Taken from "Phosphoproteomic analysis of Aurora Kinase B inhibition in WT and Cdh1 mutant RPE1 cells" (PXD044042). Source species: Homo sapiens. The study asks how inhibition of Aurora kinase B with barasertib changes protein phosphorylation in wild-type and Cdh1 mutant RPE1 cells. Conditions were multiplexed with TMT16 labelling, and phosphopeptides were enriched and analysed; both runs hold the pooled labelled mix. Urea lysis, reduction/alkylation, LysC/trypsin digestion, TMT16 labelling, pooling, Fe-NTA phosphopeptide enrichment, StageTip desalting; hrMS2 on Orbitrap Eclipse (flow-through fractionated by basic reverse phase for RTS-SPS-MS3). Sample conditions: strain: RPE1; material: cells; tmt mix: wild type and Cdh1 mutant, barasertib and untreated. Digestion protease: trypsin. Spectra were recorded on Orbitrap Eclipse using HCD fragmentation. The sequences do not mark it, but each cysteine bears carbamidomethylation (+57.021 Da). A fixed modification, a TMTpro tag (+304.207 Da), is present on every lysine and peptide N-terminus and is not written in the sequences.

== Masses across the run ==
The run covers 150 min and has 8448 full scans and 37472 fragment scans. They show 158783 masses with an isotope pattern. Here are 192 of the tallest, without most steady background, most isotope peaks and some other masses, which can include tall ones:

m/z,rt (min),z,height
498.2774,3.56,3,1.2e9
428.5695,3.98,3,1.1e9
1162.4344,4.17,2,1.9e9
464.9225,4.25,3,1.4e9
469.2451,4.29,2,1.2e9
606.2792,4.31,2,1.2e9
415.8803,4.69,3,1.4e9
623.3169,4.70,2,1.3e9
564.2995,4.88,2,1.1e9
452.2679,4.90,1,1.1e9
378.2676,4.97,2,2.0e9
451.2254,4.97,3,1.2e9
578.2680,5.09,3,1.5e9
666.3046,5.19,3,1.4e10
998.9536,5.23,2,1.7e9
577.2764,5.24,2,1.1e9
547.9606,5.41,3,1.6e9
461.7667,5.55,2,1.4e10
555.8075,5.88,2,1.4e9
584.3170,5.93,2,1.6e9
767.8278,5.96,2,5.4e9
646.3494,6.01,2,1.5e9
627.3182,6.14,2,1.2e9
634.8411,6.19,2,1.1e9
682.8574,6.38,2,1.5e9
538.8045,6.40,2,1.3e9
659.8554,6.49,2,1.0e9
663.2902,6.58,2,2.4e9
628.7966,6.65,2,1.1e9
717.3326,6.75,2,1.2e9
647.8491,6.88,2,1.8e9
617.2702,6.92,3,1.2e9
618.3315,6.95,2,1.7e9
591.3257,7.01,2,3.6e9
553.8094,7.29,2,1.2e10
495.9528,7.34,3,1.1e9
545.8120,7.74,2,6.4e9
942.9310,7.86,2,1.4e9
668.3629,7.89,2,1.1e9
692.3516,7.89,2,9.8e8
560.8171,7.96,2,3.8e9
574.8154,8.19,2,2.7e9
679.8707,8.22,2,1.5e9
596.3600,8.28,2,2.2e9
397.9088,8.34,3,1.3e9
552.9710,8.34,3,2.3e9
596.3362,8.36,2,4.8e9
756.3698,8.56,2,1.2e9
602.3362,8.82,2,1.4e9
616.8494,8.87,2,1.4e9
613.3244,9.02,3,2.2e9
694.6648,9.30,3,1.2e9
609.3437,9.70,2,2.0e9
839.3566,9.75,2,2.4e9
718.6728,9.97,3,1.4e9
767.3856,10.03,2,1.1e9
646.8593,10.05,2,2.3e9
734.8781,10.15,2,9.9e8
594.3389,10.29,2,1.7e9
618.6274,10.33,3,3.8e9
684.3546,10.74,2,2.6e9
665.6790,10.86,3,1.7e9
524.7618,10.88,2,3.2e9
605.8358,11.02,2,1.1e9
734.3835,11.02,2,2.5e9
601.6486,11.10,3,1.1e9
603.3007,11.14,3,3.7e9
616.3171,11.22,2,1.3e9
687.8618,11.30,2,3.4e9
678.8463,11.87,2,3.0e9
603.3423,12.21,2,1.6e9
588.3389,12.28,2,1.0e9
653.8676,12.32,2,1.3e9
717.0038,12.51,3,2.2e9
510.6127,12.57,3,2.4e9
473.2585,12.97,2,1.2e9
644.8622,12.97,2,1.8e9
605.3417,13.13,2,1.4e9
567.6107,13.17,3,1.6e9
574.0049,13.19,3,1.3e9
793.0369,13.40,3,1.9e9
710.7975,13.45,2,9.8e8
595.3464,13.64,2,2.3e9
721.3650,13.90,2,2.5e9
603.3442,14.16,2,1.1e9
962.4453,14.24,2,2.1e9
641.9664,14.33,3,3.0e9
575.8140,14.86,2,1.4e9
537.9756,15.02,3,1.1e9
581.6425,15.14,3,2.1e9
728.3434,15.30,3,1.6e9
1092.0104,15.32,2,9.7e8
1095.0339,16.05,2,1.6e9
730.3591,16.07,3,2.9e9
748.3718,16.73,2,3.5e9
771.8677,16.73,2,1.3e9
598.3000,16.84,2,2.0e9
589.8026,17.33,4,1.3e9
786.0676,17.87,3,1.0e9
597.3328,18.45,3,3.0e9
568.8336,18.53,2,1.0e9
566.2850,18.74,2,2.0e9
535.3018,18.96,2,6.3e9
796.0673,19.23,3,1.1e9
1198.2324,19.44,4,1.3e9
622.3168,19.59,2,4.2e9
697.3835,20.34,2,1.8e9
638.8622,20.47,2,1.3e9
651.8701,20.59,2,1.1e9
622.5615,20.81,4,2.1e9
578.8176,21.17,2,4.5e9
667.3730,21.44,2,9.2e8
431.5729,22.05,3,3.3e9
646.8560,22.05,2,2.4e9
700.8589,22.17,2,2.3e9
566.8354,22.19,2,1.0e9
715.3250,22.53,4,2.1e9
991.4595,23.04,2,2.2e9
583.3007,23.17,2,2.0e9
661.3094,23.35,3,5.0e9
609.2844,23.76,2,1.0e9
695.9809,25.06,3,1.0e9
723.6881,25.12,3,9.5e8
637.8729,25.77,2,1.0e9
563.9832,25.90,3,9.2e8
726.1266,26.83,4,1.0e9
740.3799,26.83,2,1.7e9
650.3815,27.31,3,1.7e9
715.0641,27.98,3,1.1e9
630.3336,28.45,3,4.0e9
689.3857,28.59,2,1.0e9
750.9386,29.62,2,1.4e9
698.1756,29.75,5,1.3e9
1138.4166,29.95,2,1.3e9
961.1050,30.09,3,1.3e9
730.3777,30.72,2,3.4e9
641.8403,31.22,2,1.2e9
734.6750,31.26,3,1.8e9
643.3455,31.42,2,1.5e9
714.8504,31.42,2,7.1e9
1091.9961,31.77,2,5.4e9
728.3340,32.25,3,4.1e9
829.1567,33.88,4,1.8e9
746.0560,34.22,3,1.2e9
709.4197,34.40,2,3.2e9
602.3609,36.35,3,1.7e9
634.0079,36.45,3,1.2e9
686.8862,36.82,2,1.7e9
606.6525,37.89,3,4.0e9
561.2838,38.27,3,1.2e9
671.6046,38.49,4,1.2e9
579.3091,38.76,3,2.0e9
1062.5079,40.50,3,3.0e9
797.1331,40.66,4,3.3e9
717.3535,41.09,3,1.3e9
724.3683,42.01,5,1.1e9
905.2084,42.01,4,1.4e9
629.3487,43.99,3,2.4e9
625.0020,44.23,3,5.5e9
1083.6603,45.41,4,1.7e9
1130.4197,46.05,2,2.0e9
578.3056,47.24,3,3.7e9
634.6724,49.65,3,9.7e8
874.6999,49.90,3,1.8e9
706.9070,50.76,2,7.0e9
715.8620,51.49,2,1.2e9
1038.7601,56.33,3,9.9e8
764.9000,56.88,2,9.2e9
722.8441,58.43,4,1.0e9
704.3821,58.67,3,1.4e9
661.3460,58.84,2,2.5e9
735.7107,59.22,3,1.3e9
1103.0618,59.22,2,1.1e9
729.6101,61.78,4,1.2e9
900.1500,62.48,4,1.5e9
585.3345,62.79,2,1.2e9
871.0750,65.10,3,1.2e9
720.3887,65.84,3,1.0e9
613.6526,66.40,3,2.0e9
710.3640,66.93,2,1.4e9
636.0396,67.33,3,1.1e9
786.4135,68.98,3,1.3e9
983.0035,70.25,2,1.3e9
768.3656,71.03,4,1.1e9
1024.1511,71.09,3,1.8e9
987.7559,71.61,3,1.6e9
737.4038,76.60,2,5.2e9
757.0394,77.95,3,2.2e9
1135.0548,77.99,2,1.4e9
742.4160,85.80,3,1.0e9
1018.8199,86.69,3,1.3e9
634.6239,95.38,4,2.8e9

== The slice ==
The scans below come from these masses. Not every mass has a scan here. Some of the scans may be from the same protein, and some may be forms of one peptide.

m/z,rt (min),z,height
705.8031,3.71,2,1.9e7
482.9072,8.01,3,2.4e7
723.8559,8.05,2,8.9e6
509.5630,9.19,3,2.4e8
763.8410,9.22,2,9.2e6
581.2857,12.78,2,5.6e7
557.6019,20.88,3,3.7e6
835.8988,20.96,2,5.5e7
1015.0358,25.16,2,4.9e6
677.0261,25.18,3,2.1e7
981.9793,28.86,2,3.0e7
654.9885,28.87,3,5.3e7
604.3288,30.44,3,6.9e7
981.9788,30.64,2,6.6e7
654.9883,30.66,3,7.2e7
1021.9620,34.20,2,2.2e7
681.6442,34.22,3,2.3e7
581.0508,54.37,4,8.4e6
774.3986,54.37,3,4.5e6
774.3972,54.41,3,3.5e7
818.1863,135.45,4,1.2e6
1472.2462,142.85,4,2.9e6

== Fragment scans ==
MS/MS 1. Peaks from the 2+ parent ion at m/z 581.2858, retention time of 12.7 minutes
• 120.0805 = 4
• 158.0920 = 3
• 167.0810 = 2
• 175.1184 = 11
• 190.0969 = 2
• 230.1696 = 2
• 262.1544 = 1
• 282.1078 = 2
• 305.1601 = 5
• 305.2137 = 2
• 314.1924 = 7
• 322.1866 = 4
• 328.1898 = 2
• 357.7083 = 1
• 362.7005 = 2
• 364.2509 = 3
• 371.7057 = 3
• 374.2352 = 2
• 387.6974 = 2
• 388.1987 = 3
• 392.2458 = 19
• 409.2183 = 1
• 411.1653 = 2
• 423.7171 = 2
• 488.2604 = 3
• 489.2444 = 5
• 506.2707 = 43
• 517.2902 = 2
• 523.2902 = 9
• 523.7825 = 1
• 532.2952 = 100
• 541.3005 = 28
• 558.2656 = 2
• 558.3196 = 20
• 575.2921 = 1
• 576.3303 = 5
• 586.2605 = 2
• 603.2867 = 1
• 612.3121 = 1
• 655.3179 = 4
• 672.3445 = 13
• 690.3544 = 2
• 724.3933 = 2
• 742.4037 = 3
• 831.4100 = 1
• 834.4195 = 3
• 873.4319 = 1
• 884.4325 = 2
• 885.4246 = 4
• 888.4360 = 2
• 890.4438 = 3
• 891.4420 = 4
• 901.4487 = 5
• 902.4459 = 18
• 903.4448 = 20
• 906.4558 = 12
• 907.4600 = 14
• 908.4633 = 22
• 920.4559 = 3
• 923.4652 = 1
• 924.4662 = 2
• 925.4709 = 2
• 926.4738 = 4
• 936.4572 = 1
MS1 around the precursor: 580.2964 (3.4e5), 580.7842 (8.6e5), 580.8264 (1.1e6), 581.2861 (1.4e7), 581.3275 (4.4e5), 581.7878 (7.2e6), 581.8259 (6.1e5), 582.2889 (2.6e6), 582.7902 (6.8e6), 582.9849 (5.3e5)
Interpretation: SPS(+79.97)PSFR
Match confidence: fairly confident, 95%
Assignments:
  175.1184 y1
  322.1866 y2
  409.2183 y3
  506.2707 y4
  392.2458 b1
  158.0920 y1-NH3
  305.1601 y2-NH3
  488.2604 y4-H2O
  489.2444 y4-NH3
  575.2921 y5-H3PO4
  672.3445 y6-H3PO4
  558.3196 b3-H3PO4
  742.4037 b5-H3PO4
  364.2509 a1
  532.2952 parent-H3PO4^2+
  120.0805 imm F
  305.2137 tag ion

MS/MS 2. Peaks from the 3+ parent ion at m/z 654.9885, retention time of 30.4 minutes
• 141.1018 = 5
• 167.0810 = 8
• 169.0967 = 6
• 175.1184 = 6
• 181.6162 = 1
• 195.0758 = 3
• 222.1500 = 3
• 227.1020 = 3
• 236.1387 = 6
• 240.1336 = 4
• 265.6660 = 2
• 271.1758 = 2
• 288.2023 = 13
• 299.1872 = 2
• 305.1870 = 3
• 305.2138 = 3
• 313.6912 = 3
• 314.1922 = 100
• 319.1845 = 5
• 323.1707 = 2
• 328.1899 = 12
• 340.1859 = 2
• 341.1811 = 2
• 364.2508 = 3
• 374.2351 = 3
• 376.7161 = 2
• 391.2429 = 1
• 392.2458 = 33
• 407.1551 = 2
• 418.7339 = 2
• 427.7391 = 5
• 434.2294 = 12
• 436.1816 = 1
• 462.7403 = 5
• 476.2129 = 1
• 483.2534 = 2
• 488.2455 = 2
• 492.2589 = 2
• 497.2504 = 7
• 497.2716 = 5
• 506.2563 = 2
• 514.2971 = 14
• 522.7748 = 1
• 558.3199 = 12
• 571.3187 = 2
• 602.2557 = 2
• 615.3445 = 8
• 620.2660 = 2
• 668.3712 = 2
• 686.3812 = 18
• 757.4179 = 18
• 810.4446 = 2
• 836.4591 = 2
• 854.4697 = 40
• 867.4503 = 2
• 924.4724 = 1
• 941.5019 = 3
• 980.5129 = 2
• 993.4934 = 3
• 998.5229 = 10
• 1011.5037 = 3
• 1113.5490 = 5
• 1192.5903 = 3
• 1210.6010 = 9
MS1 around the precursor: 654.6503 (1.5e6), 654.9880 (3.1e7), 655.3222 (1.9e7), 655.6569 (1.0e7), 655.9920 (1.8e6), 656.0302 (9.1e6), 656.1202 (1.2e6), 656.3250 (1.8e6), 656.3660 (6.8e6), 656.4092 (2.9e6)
Interpretation: SPS(+79.97)PPDGSPAATPEIR
Match confidence: fairly confident, 95%
Assignments:
  175.1184 y1
  288.2023 y2
  514.2971 y4
  615.3445 y5
  686.3812 y6
  757.4179 y7
  854.4697 y8
  427.7391 y8^2+
  941.5019 y9
  998.5229 y10
  1113.5490 y11
  1210.6010 y12
  392.2458 b1
  271.1758 y2-NH3
  497.2716 y4-NH3
  668.3712 y6-H2O
  836.4591 y8-H2O
  418.7339 y8-H2O^2+
  462.7403 y9-NH3^2+
  980.5129 y10-H2O
  1192.5903 y12-H2O
  558.3199 b3-H3PO4
  867.4503 b6-H3PO4
  924.4724 b7-H3PO4
  1011.5037 b8-H3PO4
  364.2508 a1
  141.1018 int PA-CO
  169.0967 int PA
  227.1020 int PE
  240.1336 int PAA
  340.1859 int PEI
  341.1811 int PAAT
  305.2138 tag ion

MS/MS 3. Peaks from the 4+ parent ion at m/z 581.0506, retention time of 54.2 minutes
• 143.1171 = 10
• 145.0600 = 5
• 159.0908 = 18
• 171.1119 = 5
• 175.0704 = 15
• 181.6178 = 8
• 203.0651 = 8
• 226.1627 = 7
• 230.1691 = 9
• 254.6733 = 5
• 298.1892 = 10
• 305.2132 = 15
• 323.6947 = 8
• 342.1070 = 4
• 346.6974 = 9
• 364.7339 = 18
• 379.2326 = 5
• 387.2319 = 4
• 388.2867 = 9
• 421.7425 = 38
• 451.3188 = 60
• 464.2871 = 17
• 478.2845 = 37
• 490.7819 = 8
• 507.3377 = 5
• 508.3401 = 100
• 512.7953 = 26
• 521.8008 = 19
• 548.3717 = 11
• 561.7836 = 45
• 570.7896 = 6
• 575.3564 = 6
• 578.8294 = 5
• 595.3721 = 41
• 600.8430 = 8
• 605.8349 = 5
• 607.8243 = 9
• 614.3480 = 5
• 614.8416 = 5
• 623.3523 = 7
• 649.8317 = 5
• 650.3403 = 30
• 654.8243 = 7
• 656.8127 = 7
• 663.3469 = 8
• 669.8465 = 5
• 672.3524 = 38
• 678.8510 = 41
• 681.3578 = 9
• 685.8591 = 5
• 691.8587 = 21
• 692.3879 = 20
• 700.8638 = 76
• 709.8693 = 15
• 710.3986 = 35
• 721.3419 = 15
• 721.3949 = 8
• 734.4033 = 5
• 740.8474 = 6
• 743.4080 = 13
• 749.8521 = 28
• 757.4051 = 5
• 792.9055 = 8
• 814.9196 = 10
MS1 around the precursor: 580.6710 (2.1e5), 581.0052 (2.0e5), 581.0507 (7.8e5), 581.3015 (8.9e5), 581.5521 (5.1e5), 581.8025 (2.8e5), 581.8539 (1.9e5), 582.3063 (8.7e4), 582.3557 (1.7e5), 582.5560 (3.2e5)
Interpretation: NRPTS(+79.97)ISWDGLDSGK
Match confidence: fairly confident, 95%
Assignments:
  451.3188 y1
  226.1627 y1^2+
  508.3401 y2
  254.6733 y2^2+
  595.3721 y3
  298.1892 y3^2+
  710.3986 y4
  575.3564 b2
  387.2319 b4^2+
  570.7896 b7^2+
  721.3419 b9^2+
  749.8521 b10^2+
  692.3879 y4-H2O
  346.6974 y4-H2O^2+
  421.7425 b5-H3PO4^2+
  478.2845 b6-H3PO4^2+
  521.8008 b7-H3PO4^2+
  561.7836 b7-H2O^2+
  614.8416 b8-H3PO4^2+
  654.8243 b8-H2O^2+
  672.3524 b9-H3PO4^2+
  700.8638 b10-H3PO4^2+
  740.8474 b10-H2O^2+
  757.4051 b11-H3PO4^2+
  814.9196 b12-H3PO4^2+
  143.1171 int GL-CO
  145.0600 int SG
  171.1119 int GL
  175.0704 int DS-CO
  203.0651 int DS
  159.0908 imm W
  305.2132 tag ion

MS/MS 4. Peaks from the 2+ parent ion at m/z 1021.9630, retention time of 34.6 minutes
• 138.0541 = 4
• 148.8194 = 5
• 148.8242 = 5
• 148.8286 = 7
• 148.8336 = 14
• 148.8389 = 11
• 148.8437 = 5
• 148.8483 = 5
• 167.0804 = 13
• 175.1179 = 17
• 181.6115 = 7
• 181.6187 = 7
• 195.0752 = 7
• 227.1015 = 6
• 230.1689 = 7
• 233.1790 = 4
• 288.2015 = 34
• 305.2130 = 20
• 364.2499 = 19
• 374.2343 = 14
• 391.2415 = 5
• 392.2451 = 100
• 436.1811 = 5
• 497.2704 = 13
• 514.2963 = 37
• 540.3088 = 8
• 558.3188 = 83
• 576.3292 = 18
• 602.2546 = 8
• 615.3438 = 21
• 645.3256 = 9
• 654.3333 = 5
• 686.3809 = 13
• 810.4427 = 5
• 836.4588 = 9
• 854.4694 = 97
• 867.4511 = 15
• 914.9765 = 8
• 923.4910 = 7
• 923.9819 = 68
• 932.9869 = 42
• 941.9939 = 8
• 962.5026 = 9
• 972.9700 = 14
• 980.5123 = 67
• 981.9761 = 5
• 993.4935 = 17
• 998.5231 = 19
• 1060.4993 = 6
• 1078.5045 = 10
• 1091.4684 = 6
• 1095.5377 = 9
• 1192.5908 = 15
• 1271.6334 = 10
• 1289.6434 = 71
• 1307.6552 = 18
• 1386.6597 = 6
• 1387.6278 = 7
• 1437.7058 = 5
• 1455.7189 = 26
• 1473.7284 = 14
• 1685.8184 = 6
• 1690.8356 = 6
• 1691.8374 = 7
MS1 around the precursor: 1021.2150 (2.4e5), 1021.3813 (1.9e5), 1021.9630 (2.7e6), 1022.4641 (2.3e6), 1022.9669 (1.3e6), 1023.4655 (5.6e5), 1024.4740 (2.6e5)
Relative to scan 2, this peptide measures about 79.97 Da heavier. Recurring here: that scan's b1, y1, y2, y4, y5, y6 and y8.
Interpretation: SPS(+79.97)PPDGS(+79.97)PAATPEIR
Match confidence: fairly confident, 85%
Competing matches: S(+79.97)PSPPDGS(+79.97)PAATPEIR (doubtful, 15%)
Assignments under the best match:
  175.1179 y1
  288.2015 y2
  514.2963 y4
  615.3438 y5
  686.3809 y6
  854.4694 y8
  1387.6278 y13
  392.2451 b1
  497.2704 y4-NH3
  836.4588 y8-H2O
  923.4910 y9-H3PO4
  980.5123 y10-H3PO4
  1095.5377 y11-H3PO4
  1192.5908 y12-H3PO4
  1289.6434 y13-H3PO4
  645.3256 y13-H3PO4^2+
  558.3188 b3-H3PO4
  867.4511 b6-H3PO4
  1091.4684 b8-H3PO4
  364.2499 a1
  972.9700 parent-H3PO4^2+
  227.1015 int PE
  305.2130 tag ion

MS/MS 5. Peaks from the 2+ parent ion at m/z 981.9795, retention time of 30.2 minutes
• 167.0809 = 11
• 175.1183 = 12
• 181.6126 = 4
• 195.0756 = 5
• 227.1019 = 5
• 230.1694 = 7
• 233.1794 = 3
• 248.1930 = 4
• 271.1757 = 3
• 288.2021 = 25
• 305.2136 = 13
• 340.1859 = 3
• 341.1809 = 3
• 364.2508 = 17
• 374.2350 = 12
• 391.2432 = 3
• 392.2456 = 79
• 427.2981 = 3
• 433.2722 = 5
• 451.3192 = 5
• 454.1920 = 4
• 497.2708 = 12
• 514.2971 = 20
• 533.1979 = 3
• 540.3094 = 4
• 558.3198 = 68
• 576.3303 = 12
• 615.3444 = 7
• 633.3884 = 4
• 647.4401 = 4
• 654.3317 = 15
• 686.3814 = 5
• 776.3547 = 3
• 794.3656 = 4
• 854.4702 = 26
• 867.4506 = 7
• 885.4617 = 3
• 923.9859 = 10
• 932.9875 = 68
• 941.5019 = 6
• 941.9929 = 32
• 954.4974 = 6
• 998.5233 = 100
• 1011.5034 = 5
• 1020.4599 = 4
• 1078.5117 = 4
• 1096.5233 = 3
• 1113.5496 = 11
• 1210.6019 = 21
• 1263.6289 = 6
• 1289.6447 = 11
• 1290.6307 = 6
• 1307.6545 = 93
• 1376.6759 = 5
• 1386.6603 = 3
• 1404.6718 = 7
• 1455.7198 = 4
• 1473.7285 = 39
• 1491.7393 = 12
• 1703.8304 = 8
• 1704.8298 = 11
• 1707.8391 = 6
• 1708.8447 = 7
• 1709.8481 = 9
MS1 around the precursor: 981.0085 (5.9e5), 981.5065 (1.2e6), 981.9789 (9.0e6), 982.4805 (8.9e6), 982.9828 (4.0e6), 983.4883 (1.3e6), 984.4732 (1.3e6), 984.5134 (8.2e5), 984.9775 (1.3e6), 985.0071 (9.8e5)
Same neutral mass as scan 2, in a different charge state and at about the same time. The peaks in common include scan 2's y4, y5, y6, y8, y9, y10, y11 and y12.
Interpretation: SPS(+79.97)PPDGSPAATPEIR
Match confidence: confident, 99%
Assignments:
  175.1183 y1
  288.2021 y2
  514.2971 y4
  615.3444 y5
  686.3814 y6
  854.4702 y8
  941.5019 y9
  998.5233 y10
  1113.5496 y11
  1210.6019 y12
  1307.6545 y13
  654.3317 y13^2+
  392.2456 b1
  271.1757 y2-NH3
  497.2708 y4-NH3
  1096.5233 y11-NH3
  1289.6447 y13-H2O
  1290.6307 y13-NH3
  1376.6759 y14-H3PO4
  1473.7285 y15-H3PO4
  558.3198 b3-H3PO4
  867.4506 b6-H3PO4
  1011.5034 b8-H3PO4
  364.2508 a1
  932.9875 parent-H3PO4^2+
  227.1019 int PE
  340.1859 int PEI
  341.1809 int PAAT
  454.1920 int PPDGS
  305.2136 tag ion

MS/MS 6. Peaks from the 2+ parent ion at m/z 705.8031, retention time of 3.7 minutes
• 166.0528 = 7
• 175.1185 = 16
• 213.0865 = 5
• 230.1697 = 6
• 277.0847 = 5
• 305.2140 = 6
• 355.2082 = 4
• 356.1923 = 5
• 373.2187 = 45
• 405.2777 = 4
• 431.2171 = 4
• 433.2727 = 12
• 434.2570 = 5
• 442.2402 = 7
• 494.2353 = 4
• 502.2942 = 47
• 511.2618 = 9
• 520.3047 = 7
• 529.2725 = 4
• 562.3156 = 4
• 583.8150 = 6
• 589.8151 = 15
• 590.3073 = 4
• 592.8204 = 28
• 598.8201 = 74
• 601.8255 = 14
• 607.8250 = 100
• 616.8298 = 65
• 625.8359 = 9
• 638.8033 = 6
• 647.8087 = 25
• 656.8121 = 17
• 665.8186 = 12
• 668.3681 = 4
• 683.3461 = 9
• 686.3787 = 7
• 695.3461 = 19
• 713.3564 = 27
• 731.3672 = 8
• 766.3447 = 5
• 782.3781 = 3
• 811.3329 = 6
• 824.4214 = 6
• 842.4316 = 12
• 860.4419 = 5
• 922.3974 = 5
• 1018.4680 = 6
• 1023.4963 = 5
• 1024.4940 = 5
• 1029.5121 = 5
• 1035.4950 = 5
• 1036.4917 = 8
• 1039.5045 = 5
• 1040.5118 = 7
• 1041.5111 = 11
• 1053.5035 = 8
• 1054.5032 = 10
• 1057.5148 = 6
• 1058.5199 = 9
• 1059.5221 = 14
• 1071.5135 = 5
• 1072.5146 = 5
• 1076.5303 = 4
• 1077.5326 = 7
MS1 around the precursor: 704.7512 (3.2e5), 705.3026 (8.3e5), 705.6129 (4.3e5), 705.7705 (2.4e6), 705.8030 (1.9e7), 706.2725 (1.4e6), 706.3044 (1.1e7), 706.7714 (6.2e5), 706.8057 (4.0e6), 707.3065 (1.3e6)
Interpretation: QS(+79.97)PSSS(+79.97)PTR
Match confidence: fairly confident, 95%
Assignments:
  175.1185 y1
  373.2187 y3
  811.3329 y7
  433.2727 b1
  355.2082 y3-H2O
  356.1923 y3-NH3
  442.2402 y4-H3PO4
  529.2725 y5-H3PO4
  713.3564 y7-H3PO4
  502.2942 b2-H3PO4
  686.3787 b4-H3PO4
  766.3447 b4-H2O
  405.2777 a1
  656.8121 parent-H3PO4^2+
  305.2140 tag ion

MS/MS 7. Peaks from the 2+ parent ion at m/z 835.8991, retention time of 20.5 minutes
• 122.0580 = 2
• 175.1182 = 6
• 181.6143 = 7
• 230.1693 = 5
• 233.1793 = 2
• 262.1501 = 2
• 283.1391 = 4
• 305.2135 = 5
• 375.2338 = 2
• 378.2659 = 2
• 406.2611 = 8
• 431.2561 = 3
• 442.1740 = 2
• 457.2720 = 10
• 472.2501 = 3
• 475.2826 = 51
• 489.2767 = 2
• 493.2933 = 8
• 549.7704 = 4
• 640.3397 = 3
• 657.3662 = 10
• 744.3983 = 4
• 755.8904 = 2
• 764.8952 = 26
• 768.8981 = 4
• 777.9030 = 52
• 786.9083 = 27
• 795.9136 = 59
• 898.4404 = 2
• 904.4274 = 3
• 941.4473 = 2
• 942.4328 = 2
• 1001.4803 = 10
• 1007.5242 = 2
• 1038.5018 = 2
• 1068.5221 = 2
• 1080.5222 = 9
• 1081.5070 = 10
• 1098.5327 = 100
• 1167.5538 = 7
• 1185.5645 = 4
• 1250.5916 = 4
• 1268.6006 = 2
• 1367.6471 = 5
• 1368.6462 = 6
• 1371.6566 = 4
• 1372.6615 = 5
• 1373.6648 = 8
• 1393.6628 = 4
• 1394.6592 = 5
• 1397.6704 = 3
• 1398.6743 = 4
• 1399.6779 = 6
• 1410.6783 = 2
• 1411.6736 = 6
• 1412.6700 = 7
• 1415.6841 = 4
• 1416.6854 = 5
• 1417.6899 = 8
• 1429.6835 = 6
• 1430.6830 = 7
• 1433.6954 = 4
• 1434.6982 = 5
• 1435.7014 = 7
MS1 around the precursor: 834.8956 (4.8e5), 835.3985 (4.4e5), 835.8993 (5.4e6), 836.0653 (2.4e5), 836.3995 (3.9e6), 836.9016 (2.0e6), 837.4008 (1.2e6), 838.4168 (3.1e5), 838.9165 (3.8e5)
Interpretation: TS(+79.97)PPCSPANLSR
Match confidence: confident, 99%
Assignments:
  175.1182 y1
  262.1501 y2
  375.2338 y3
  489.2767 y4
  657.3662 y6
  744.3983 y7
  904.4274 y8
  1001.4803 y9
  1098.5327 y10
  549.7704 y10^2+
  406.2611 b1
  472.2501 y4-NH3
  640.3397 y6-NH3
  1080.5222 y10-H2O
  1081.5070 y10-NH3
  1167.5538 y11-H3PO4
  475.2826 b2-H3PO4
  378.2659 a1
  786.9083 parent-H3PO4^2+
  283.1391 int PAN
  442.1740 int PPCS
  305.2135 tag ion

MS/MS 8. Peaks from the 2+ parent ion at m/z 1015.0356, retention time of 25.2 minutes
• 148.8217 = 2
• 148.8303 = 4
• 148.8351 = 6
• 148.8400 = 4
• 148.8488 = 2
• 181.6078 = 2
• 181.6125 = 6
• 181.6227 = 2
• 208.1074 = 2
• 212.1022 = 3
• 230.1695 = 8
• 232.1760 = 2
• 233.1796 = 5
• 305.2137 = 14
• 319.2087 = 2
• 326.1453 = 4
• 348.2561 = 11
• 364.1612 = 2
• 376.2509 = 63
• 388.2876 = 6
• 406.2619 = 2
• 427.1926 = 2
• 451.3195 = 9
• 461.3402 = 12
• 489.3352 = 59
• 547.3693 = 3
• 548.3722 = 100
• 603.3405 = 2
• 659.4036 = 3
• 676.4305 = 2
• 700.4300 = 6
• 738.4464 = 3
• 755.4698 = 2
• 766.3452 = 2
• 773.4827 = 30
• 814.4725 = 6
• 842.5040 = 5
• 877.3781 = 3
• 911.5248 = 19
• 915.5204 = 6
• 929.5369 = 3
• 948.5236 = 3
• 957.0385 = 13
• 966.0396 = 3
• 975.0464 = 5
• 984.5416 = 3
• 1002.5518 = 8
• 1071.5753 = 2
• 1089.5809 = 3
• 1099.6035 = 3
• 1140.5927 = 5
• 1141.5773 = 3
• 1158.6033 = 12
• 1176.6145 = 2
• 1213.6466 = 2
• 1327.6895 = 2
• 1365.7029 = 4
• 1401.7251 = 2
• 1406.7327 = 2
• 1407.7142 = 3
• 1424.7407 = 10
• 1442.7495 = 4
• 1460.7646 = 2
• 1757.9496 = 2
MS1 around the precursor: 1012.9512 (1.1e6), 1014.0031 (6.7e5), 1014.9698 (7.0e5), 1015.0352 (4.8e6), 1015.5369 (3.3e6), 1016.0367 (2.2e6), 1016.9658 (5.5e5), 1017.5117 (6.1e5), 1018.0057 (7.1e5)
Interpretation: ALPNNTSSS(+79.97)PQPK
Match confidence: confident, 99%
Assignments:
  451.3195 y1
  548.3722 y2
  676.4305 y3
  773.4827 y4
  376.2509 b1
  489.3352 b2
  700.4300 b4
  814.4725 b5
  915.5204 b6
  1002.5518 b7
  1089.5809 b8
  659.4036 y3-NH3
  755.4698 y4-H2O
  842.5040 y5-H3PO4
  929.5369 y6-H3PO4
  1442.7495 y11-H3PO4
  984.5416 b7-H2O
  1071.5753 b8-H2O
  1158.6033 b9-H3PO4
  348.2561 a1
  461.3402 a2
  966.0396 parent-H3PO4^2+
  212.1022 int PN
  326.1453 int PNN
  427.1926 int PNNT
  305.2137 tag ion

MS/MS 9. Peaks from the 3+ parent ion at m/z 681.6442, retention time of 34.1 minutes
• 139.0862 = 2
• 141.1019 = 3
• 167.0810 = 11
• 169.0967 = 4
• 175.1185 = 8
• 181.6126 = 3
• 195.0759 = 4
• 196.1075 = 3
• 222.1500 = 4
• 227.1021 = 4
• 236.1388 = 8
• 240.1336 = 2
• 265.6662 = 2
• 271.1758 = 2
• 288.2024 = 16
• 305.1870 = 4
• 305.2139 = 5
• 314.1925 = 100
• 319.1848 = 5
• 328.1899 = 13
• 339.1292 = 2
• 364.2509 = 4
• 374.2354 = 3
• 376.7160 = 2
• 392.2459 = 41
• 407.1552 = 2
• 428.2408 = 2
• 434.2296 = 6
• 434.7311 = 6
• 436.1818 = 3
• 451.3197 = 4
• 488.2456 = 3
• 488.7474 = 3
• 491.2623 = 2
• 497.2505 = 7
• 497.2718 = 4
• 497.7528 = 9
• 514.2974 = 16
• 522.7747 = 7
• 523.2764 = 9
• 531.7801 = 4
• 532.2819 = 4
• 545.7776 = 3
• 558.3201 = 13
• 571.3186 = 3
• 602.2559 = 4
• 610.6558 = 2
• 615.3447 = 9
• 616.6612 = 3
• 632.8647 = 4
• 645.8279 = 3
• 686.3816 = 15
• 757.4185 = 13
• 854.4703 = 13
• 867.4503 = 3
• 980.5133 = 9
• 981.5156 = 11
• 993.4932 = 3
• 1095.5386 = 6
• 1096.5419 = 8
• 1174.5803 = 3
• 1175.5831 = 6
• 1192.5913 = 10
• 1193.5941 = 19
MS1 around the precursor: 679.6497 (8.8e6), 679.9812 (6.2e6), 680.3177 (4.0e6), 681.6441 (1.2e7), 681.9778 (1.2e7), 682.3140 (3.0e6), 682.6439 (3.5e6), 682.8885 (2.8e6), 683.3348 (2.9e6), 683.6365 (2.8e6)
The same neutral mass as scan 4, in a different charge state. Recurring here: that scan's b1, y1, y2, y4, y5, y6 and y8.
Interpretation: SPS(+79.97)PPDGS(+79.97)PAATPEIR
Match confidence: confident, 98%
Assignments:
  175.1185 y1
  288.2024 y2
  514.2974 y4
  615.3447 y5
  686.3816 y6
  757.4185 y7
  854.4703 y8
  392.2459 b1
  271.1758 y2-NH3
  497.2718 y4-NH3
  980.5133 y10-H3PO4
  1095.5386 y11-H3PO4
  1192.5913 y12-H3PO4
  558.3201 b3-H3PO4
  867.4503 b6-H3PO4
  364.2509 a1
  240.1336 int PAA
  305.2139 tag ion
  1096.5419 y11-H3PO4 isotope

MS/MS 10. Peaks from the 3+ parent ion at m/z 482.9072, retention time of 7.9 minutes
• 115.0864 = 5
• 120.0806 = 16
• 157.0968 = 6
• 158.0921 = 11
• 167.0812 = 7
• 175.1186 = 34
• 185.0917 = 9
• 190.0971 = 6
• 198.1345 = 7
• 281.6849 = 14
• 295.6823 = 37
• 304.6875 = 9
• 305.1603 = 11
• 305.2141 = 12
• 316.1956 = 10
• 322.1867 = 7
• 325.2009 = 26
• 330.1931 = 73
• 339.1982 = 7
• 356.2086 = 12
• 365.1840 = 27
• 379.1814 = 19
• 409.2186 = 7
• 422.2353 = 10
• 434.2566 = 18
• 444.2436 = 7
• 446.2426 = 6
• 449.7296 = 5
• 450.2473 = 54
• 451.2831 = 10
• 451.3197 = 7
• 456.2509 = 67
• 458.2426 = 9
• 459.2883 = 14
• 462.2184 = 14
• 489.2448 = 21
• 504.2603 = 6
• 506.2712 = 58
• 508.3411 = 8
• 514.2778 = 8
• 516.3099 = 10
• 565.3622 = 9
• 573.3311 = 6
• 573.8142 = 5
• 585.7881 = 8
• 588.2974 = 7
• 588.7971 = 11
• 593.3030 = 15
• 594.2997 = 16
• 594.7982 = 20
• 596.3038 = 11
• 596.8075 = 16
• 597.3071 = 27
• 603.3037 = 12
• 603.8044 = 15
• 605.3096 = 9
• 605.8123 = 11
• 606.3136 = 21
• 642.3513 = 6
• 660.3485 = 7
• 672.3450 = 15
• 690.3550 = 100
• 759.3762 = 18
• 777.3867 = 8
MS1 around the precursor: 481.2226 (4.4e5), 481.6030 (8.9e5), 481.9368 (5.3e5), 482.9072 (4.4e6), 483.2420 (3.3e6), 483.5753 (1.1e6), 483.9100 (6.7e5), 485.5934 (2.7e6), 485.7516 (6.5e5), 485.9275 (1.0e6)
Against scan 1, this peptide measures about 285.14 Da heavier. Shared peaks include scan 1's y1, y2, y3 and y4.
Interpretation: ERS(+79.97)PSPSFR
Match confidence: confident, 99%
Assignments:
  175.1186 y1
  322.1867 y2
  409.2186 y3
  506.2712 y4
  593.3030 y5
  690.3550 y6
  434.2566 b1
  295.6823 b2^2+
  379.1814 b3^2+
  158.0921 y1-NH3
  305.1603 y2-NH3
  489.2448 y4-NH3
  672.3450 y6-H2O
  759.3762 y7-H3PO4
  458.2426 y8-H3PO4^2+
  573.3311 b2-NH3
  330.1931 b3-H3PO4^2+
  422.2353 b5-H3PO4^2+
  462.2184 b5-H2O^2+
  514.2778 b7-H3PO4^2+
  450.2473 parent-H3PO4^3+
  157.0968 int PS-CO
  167.0812 int PS-H2O
  185.0917 int PS
  120.0806 imm F
  305.2141 tag ion

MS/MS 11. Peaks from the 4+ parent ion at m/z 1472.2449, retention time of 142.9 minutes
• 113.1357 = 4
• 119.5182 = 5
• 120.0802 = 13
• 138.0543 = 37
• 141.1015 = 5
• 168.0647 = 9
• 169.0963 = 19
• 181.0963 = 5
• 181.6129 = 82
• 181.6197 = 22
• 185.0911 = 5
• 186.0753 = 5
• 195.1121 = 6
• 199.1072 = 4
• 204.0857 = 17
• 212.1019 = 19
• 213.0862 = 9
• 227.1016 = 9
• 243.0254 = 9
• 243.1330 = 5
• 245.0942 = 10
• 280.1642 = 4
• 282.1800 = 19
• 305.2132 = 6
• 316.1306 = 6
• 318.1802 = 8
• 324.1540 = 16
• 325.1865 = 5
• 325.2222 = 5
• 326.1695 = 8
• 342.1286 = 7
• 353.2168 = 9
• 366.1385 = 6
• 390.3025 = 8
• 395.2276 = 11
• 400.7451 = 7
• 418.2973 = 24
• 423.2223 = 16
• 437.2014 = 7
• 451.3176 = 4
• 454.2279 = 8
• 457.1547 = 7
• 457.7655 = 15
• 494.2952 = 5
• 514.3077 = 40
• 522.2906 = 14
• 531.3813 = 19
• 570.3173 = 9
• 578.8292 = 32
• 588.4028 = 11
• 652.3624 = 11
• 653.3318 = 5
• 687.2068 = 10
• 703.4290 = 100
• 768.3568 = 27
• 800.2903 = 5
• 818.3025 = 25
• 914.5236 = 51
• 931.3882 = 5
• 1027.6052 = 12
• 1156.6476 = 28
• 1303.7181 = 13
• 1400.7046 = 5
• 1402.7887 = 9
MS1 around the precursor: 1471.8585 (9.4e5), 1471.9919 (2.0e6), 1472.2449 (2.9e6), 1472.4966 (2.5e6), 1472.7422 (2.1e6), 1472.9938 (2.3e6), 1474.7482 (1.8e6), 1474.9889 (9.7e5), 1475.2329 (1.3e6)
Interpretation: unidentified

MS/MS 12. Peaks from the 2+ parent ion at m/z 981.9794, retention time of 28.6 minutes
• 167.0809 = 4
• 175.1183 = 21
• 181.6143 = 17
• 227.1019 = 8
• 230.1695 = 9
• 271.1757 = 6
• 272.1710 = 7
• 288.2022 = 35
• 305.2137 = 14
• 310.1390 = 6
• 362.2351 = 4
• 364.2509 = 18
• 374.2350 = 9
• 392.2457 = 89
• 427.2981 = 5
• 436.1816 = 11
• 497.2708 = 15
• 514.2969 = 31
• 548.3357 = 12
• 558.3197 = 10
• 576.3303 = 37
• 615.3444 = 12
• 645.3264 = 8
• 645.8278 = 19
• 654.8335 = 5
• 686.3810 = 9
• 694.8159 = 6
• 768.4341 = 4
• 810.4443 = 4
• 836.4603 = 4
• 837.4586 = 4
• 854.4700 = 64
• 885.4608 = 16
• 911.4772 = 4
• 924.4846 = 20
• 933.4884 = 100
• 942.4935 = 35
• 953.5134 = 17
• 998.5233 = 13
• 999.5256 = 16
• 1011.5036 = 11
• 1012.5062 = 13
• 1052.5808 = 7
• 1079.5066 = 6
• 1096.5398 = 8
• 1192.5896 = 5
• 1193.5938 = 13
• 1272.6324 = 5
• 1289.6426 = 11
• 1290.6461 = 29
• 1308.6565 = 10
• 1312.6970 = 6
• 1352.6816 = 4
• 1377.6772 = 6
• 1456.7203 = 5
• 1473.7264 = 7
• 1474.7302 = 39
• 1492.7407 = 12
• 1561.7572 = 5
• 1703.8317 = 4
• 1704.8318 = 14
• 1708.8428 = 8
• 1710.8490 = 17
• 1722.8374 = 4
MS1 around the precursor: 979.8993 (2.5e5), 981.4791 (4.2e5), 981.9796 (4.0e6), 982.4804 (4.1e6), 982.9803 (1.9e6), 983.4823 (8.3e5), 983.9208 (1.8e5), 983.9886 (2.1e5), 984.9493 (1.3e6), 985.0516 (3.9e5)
The same precursor as scan 5, but 2 min earlier. A modification may sit on another residue here, which would move the fragments between the two sites. The peaks in common include that scan's b1, y1, y2, y4, y5, y6 and y8.
Interpretation: SPSPPDGS(+79.97)PAATPEIR
Match confidence: confident, 99%
Assignments:
  175.1183 y1
  288.2022 y2
  514.2969 y4
  615.3444 y5
  686.3810 y6
  854.4700 y8
  392.2457 b1
  576.3303 b3
  885.4608 b6
  271.1757 y2-NH3
  497.2708 y4-NH3
  836.4603 y8-H2O
  1192.5896 y12-H3PO4
  1289.6426 y13-H3PO4
  645.3264 y13-H3PO4^2+
  1473.7264 y15-H3PO4
  558.3197 b3-H2O
  1011.5036 b8-H3PO4
  364.2509 a1
  548.3357 a3
  227.1019 int PE
  310.1390 int PPD
  305.2137 tag ion
  1012.5062 b8-H3PO4 isotope

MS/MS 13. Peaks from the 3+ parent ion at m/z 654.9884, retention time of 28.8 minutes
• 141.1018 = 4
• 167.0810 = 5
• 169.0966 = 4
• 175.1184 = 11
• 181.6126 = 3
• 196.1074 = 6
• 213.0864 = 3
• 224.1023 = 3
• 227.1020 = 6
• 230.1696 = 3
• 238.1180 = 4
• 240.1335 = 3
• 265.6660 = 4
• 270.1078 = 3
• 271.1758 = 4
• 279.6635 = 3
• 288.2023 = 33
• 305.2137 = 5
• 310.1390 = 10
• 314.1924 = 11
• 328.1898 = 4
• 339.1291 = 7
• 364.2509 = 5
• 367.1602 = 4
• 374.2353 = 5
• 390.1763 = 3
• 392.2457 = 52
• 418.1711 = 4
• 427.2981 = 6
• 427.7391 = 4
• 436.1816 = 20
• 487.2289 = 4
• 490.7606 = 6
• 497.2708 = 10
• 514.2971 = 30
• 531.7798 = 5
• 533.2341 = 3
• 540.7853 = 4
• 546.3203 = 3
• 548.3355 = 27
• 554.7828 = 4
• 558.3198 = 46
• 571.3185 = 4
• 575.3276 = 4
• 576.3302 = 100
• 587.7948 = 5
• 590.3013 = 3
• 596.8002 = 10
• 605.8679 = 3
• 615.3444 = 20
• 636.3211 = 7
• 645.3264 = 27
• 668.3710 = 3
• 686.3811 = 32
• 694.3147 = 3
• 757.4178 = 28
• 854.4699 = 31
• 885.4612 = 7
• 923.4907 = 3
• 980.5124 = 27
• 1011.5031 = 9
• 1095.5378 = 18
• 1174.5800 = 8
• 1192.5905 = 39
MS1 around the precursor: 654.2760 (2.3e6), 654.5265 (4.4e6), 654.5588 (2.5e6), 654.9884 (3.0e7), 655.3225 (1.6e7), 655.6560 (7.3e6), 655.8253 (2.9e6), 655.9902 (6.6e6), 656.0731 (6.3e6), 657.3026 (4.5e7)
The same precursor as scan 2, but 2 min earlier. A modification may sit on another residue here, which would move the fragments between the two sites. Recurring here: scan 2's y1, y2, y4, y5, y6, y7, y8 and y8^2+.
Interpretation: SPSPPDGS(+79.97)PAATPEIR
Match confidence: confident, 99%
Assignments:
  175.1184 y1
  288.2023 y2
  514.2971 y4
  615.3444 y5
  686.3811 y6
  757.4178 y7
  854.4699 y8
  427.7391 y8^2+
  694.3147 y13^2+
  392.2457 b1
  576.3302 b3
  885.4612 b6
  271.1758 y2-NH3
  497.2708 y4-NH3
  668.3710 y6-H2O
  923.4907 y9-H3PO4
  980.5124 y10-H3PO4
  490.7606 y10-H3PO4^2+
  1095.5378 y11-H3PO4
  1192.5905 y12-H3PO4
  596.8002 y12-H3PO4^2+
  645.3264 y13-H3PO4^2+
  558.3198 b3-H2O
  1011.5031 b8-H3PO4
  364.2509 a1
  548.3355 a3
  141.1018 int PA-CO
  169.0966 int PA
  213.0864 int PD
  227.1020 int PE
  240.1335 int PAA
  270.1078 int PDG
  310.1390 int PPD
  367.1602 int PPDG
  305.2137 tag ion

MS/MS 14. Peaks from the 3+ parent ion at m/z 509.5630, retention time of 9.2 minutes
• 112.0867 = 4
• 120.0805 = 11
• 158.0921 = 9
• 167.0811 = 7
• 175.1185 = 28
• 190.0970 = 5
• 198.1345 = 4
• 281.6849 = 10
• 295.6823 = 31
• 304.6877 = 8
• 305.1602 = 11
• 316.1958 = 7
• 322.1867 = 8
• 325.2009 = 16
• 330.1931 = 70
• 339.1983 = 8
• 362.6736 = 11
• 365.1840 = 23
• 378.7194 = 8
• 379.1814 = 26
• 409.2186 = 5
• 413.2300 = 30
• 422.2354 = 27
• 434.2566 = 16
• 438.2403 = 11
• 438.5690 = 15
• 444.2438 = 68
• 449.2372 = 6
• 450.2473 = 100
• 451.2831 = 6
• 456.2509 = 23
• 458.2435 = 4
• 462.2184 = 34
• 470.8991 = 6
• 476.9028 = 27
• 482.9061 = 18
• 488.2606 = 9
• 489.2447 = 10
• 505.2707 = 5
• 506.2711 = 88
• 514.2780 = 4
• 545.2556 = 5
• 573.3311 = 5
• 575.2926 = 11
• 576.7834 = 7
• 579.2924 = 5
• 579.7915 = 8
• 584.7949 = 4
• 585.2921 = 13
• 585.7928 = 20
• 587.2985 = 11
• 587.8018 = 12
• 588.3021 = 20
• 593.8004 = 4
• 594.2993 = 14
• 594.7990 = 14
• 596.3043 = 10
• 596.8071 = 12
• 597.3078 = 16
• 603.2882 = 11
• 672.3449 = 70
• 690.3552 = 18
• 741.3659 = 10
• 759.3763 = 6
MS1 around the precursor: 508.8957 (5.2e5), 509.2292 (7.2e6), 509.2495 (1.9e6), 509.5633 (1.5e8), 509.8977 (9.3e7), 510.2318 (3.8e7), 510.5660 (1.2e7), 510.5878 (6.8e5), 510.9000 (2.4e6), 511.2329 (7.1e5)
Relative to scan 10, the neutral mass is about 79.97 Da heavier. Recurring here: that scan's b1, b2^2+, b3^2+, y1, y2, y3 and y4.
Interpretation: ERS(+79.97)PS(+79.97)PSFR
Match confidence: confident, 99%
Assignments:
  175.1185 y1
  322.1867 y2
  409.2186 y3
  506.2711 y4
  434.2566 b1
  295.6823 b2^2+
  379.1814 b3^2+
  158.0921 y1-NH3
  305.1602 y2-NH3
  488.2606 y4-H2O
  489.2447 y4-NH3
  575.2926 y5-H3PO4
  672.3449 y6-H3PO4
  573.3311 b2-NH3
  330.1931 b3-H3PO4^2+
  378.7194 b4-H3PO4^2+
  462.2184 b5-H3PO4^2+
  476.9028 parent-H3PO4^3+
  112.0867 imm R-NH3
  120.0805 imm F

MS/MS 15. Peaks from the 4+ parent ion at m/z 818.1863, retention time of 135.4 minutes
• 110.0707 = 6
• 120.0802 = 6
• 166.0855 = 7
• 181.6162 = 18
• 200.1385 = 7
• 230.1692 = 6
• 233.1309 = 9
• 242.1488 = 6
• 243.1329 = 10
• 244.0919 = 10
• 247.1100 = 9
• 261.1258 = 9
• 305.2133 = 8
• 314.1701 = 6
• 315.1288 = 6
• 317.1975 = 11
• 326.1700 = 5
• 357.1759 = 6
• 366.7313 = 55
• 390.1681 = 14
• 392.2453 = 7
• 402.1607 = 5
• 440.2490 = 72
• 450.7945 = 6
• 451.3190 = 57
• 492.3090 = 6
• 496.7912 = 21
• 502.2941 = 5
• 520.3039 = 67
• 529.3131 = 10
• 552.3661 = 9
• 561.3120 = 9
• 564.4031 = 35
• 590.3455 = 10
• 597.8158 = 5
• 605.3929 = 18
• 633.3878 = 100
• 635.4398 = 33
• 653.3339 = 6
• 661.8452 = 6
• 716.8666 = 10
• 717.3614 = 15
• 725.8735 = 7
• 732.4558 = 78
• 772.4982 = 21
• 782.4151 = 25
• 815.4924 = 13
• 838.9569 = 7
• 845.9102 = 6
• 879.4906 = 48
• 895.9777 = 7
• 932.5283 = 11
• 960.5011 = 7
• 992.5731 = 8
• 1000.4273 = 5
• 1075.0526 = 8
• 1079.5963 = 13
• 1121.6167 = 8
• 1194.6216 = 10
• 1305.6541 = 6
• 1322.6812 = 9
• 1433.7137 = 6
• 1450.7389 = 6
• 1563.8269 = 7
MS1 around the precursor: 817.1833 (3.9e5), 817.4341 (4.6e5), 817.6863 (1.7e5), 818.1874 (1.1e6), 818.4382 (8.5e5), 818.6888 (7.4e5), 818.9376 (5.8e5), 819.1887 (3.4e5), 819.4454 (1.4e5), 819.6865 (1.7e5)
Interpretation: SQIVM(+15.99)LEASAENILQQDFCHAIK
Match confidence: confident, 99%
Assignments:
  451.3190 y1
  564.4031 y2
  635.4398 y3
  772.4982 y4
  932.5283 y5
  1079.5963 y6
  1194.6216 y7
  597.8158 y7^2+
  1322.6812 y8
  661.8452 y8^2+
  1450.7389 y9
  725.8735 y9^2+
  1563.8269 y10
  782.4151 y10^2+
  838.9569 y11^2+
  895.9777 y12^2+
  960.5011 y13^2+
  1075.0526 y16^2+
  392.2453 b1
  520.3039 b2
  633.3878 b3
  732.4558 b4
  879.4906 b5
  992.5731 b6
  1121.6167 b7
  1305.6541 y8-NH3
  653.3339 y8-NH3^2+
  1433.7137 y9-NH3
  716.8666 y9-H2O^2+
  717.3614 y9-NH3^2+
  502.2941 b2-H2O
  815.4924 b5-CH4SO
  492.3090 a2
  605.3929 a3
  233.1309 int M(+15.99)L-CO
  242.1488 int QI
  243.1329 int LE
  244.0919 int EN
  247.1100 int VM(+15.99)
  261.1258 int M(+15.99)L
  314.1701 int LEA
  315.1288 int AEN
  357.1759 int ENI
  390.1681 int M(+15.99)LE
  402.1607 int SAEN
  110.0707 imm H
  120.0802 imm F
  305.2133 tag ion

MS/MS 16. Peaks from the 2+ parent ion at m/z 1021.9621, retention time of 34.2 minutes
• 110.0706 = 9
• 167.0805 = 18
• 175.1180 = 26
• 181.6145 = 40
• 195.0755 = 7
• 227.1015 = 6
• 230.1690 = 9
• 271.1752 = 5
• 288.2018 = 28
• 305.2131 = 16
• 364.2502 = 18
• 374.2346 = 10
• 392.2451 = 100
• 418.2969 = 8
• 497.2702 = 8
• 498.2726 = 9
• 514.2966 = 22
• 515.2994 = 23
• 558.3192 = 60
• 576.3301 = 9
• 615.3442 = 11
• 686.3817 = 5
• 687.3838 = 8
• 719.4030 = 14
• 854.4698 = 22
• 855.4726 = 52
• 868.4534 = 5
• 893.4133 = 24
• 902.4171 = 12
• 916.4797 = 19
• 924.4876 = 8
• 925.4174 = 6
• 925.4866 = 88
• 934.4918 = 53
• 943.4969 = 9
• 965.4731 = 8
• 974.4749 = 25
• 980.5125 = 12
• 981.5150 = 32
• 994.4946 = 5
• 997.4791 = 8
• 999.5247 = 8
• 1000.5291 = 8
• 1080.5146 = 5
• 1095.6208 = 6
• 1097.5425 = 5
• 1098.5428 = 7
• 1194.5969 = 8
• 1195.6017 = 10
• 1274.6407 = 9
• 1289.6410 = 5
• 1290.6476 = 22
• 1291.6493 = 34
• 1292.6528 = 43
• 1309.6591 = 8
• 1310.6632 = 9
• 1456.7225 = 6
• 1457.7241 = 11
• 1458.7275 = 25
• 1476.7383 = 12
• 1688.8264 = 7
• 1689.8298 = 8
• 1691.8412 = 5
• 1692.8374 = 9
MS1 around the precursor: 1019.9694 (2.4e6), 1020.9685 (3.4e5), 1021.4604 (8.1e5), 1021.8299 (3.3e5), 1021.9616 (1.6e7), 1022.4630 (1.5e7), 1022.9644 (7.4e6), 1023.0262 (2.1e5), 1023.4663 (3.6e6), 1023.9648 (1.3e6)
Same neutral mass as scan 9, at another charge and at about the same time. The peaks in common include scan 9's b1, y1, y2, y4, y5, y6 and y8.
Interpretation: SPS(+79.97)PPDGS(+79.97)PAATPEIR
Match confidence: confident, 98%
Assignments:
  175.1180 y1
  288.2018 y2
  514.2966 y4
  615.3442 y5
  686.3817 y6
  854.4698 y8
  392.2451 b1
  271.1752 y2-NH3
  497.2702 y4-NH3
  980.5125 y10-H3PO4
  1289.6410 y13-H3PO4
  558.3192 b3-H3PO4
  364.2502 a1
  305.2131 tag ion

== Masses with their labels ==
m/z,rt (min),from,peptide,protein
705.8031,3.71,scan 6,QS(+79.97)PSSS(+79.97)PTR,PCYT1A
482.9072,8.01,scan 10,ERS(+79.97)PSPSFR,PCYT1A
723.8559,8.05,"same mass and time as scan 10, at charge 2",ERS(+79.97)PSPSFR,PCYT1A
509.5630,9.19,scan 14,ERS(+79.97)PS(+79.97)PSFR,PCYT1A
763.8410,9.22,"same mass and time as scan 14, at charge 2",ERS(+79.97)PS(+79.97)PSFR,PCYT1A
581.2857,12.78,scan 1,SPS(+79.97)PSFR,PCYT1A
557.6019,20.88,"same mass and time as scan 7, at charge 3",TS(+79.97)PPCSPANLSR,PCYT1A
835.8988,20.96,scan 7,TS(+79.97)PPCSPANLSR,PCYT1A
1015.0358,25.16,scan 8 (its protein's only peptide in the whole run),ALPNNTSSS(+79.97)PQPK,TP53 (rests on one peptide)
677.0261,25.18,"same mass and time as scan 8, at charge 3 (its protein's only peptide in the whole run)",ALPNNTSSS(+79.97)PQPK,TP53 (rests on one peptide)
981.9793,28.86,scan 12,SPSPPDGS(+79.97)PAATPEIR,BIN1
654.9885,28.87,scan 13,SPSPPDGS(+79.97)PAATPEIR,BIN1
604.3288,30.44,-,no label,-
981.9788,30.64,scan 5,SPS(+79.97)PPDGSPAATPEIR,BIN1
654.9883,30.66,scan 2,SPS(+79.97)PPDGSPAATPEIR,BIN1
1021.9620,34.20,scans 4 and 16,SPS(+79.97)PPDGS(+79.97)PAATPEIR,BIN1
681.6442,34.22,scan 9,SPS(+79.97)PPDGS(+79.97)PAATPEIR,BIN1
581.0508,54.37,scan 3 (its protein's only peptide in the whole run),NRPTS(+79.97)ISWDGLDSGK,PEBP1 (rests on one peptide)
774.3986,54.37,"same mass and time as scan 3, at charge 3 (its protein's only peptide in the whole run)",NRPTS(+79.97)ISWDGLDSGK,PEBP1 (rests on one peptide)
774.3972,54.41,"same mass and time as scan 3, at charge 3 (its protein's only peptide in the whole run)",NRPTS(+79.97)ISWDGLDSGK,PEBP1 (rests on one peptide)
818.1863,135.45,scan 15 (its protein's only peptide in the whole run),SQIVM(+15.99)LEASAENILQQDFCHAIK,PNPT1 (rests on one peptide)
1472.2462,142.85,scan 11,no label,-

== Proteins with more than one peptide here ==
- Scans 1, 6, 7, 10 and 14: 4 peptides of Choline-phosphate cytidylyltransferase A (PCYT1A, P49585). These scans cover residues 318-335 and 342-353 of its 367 residues.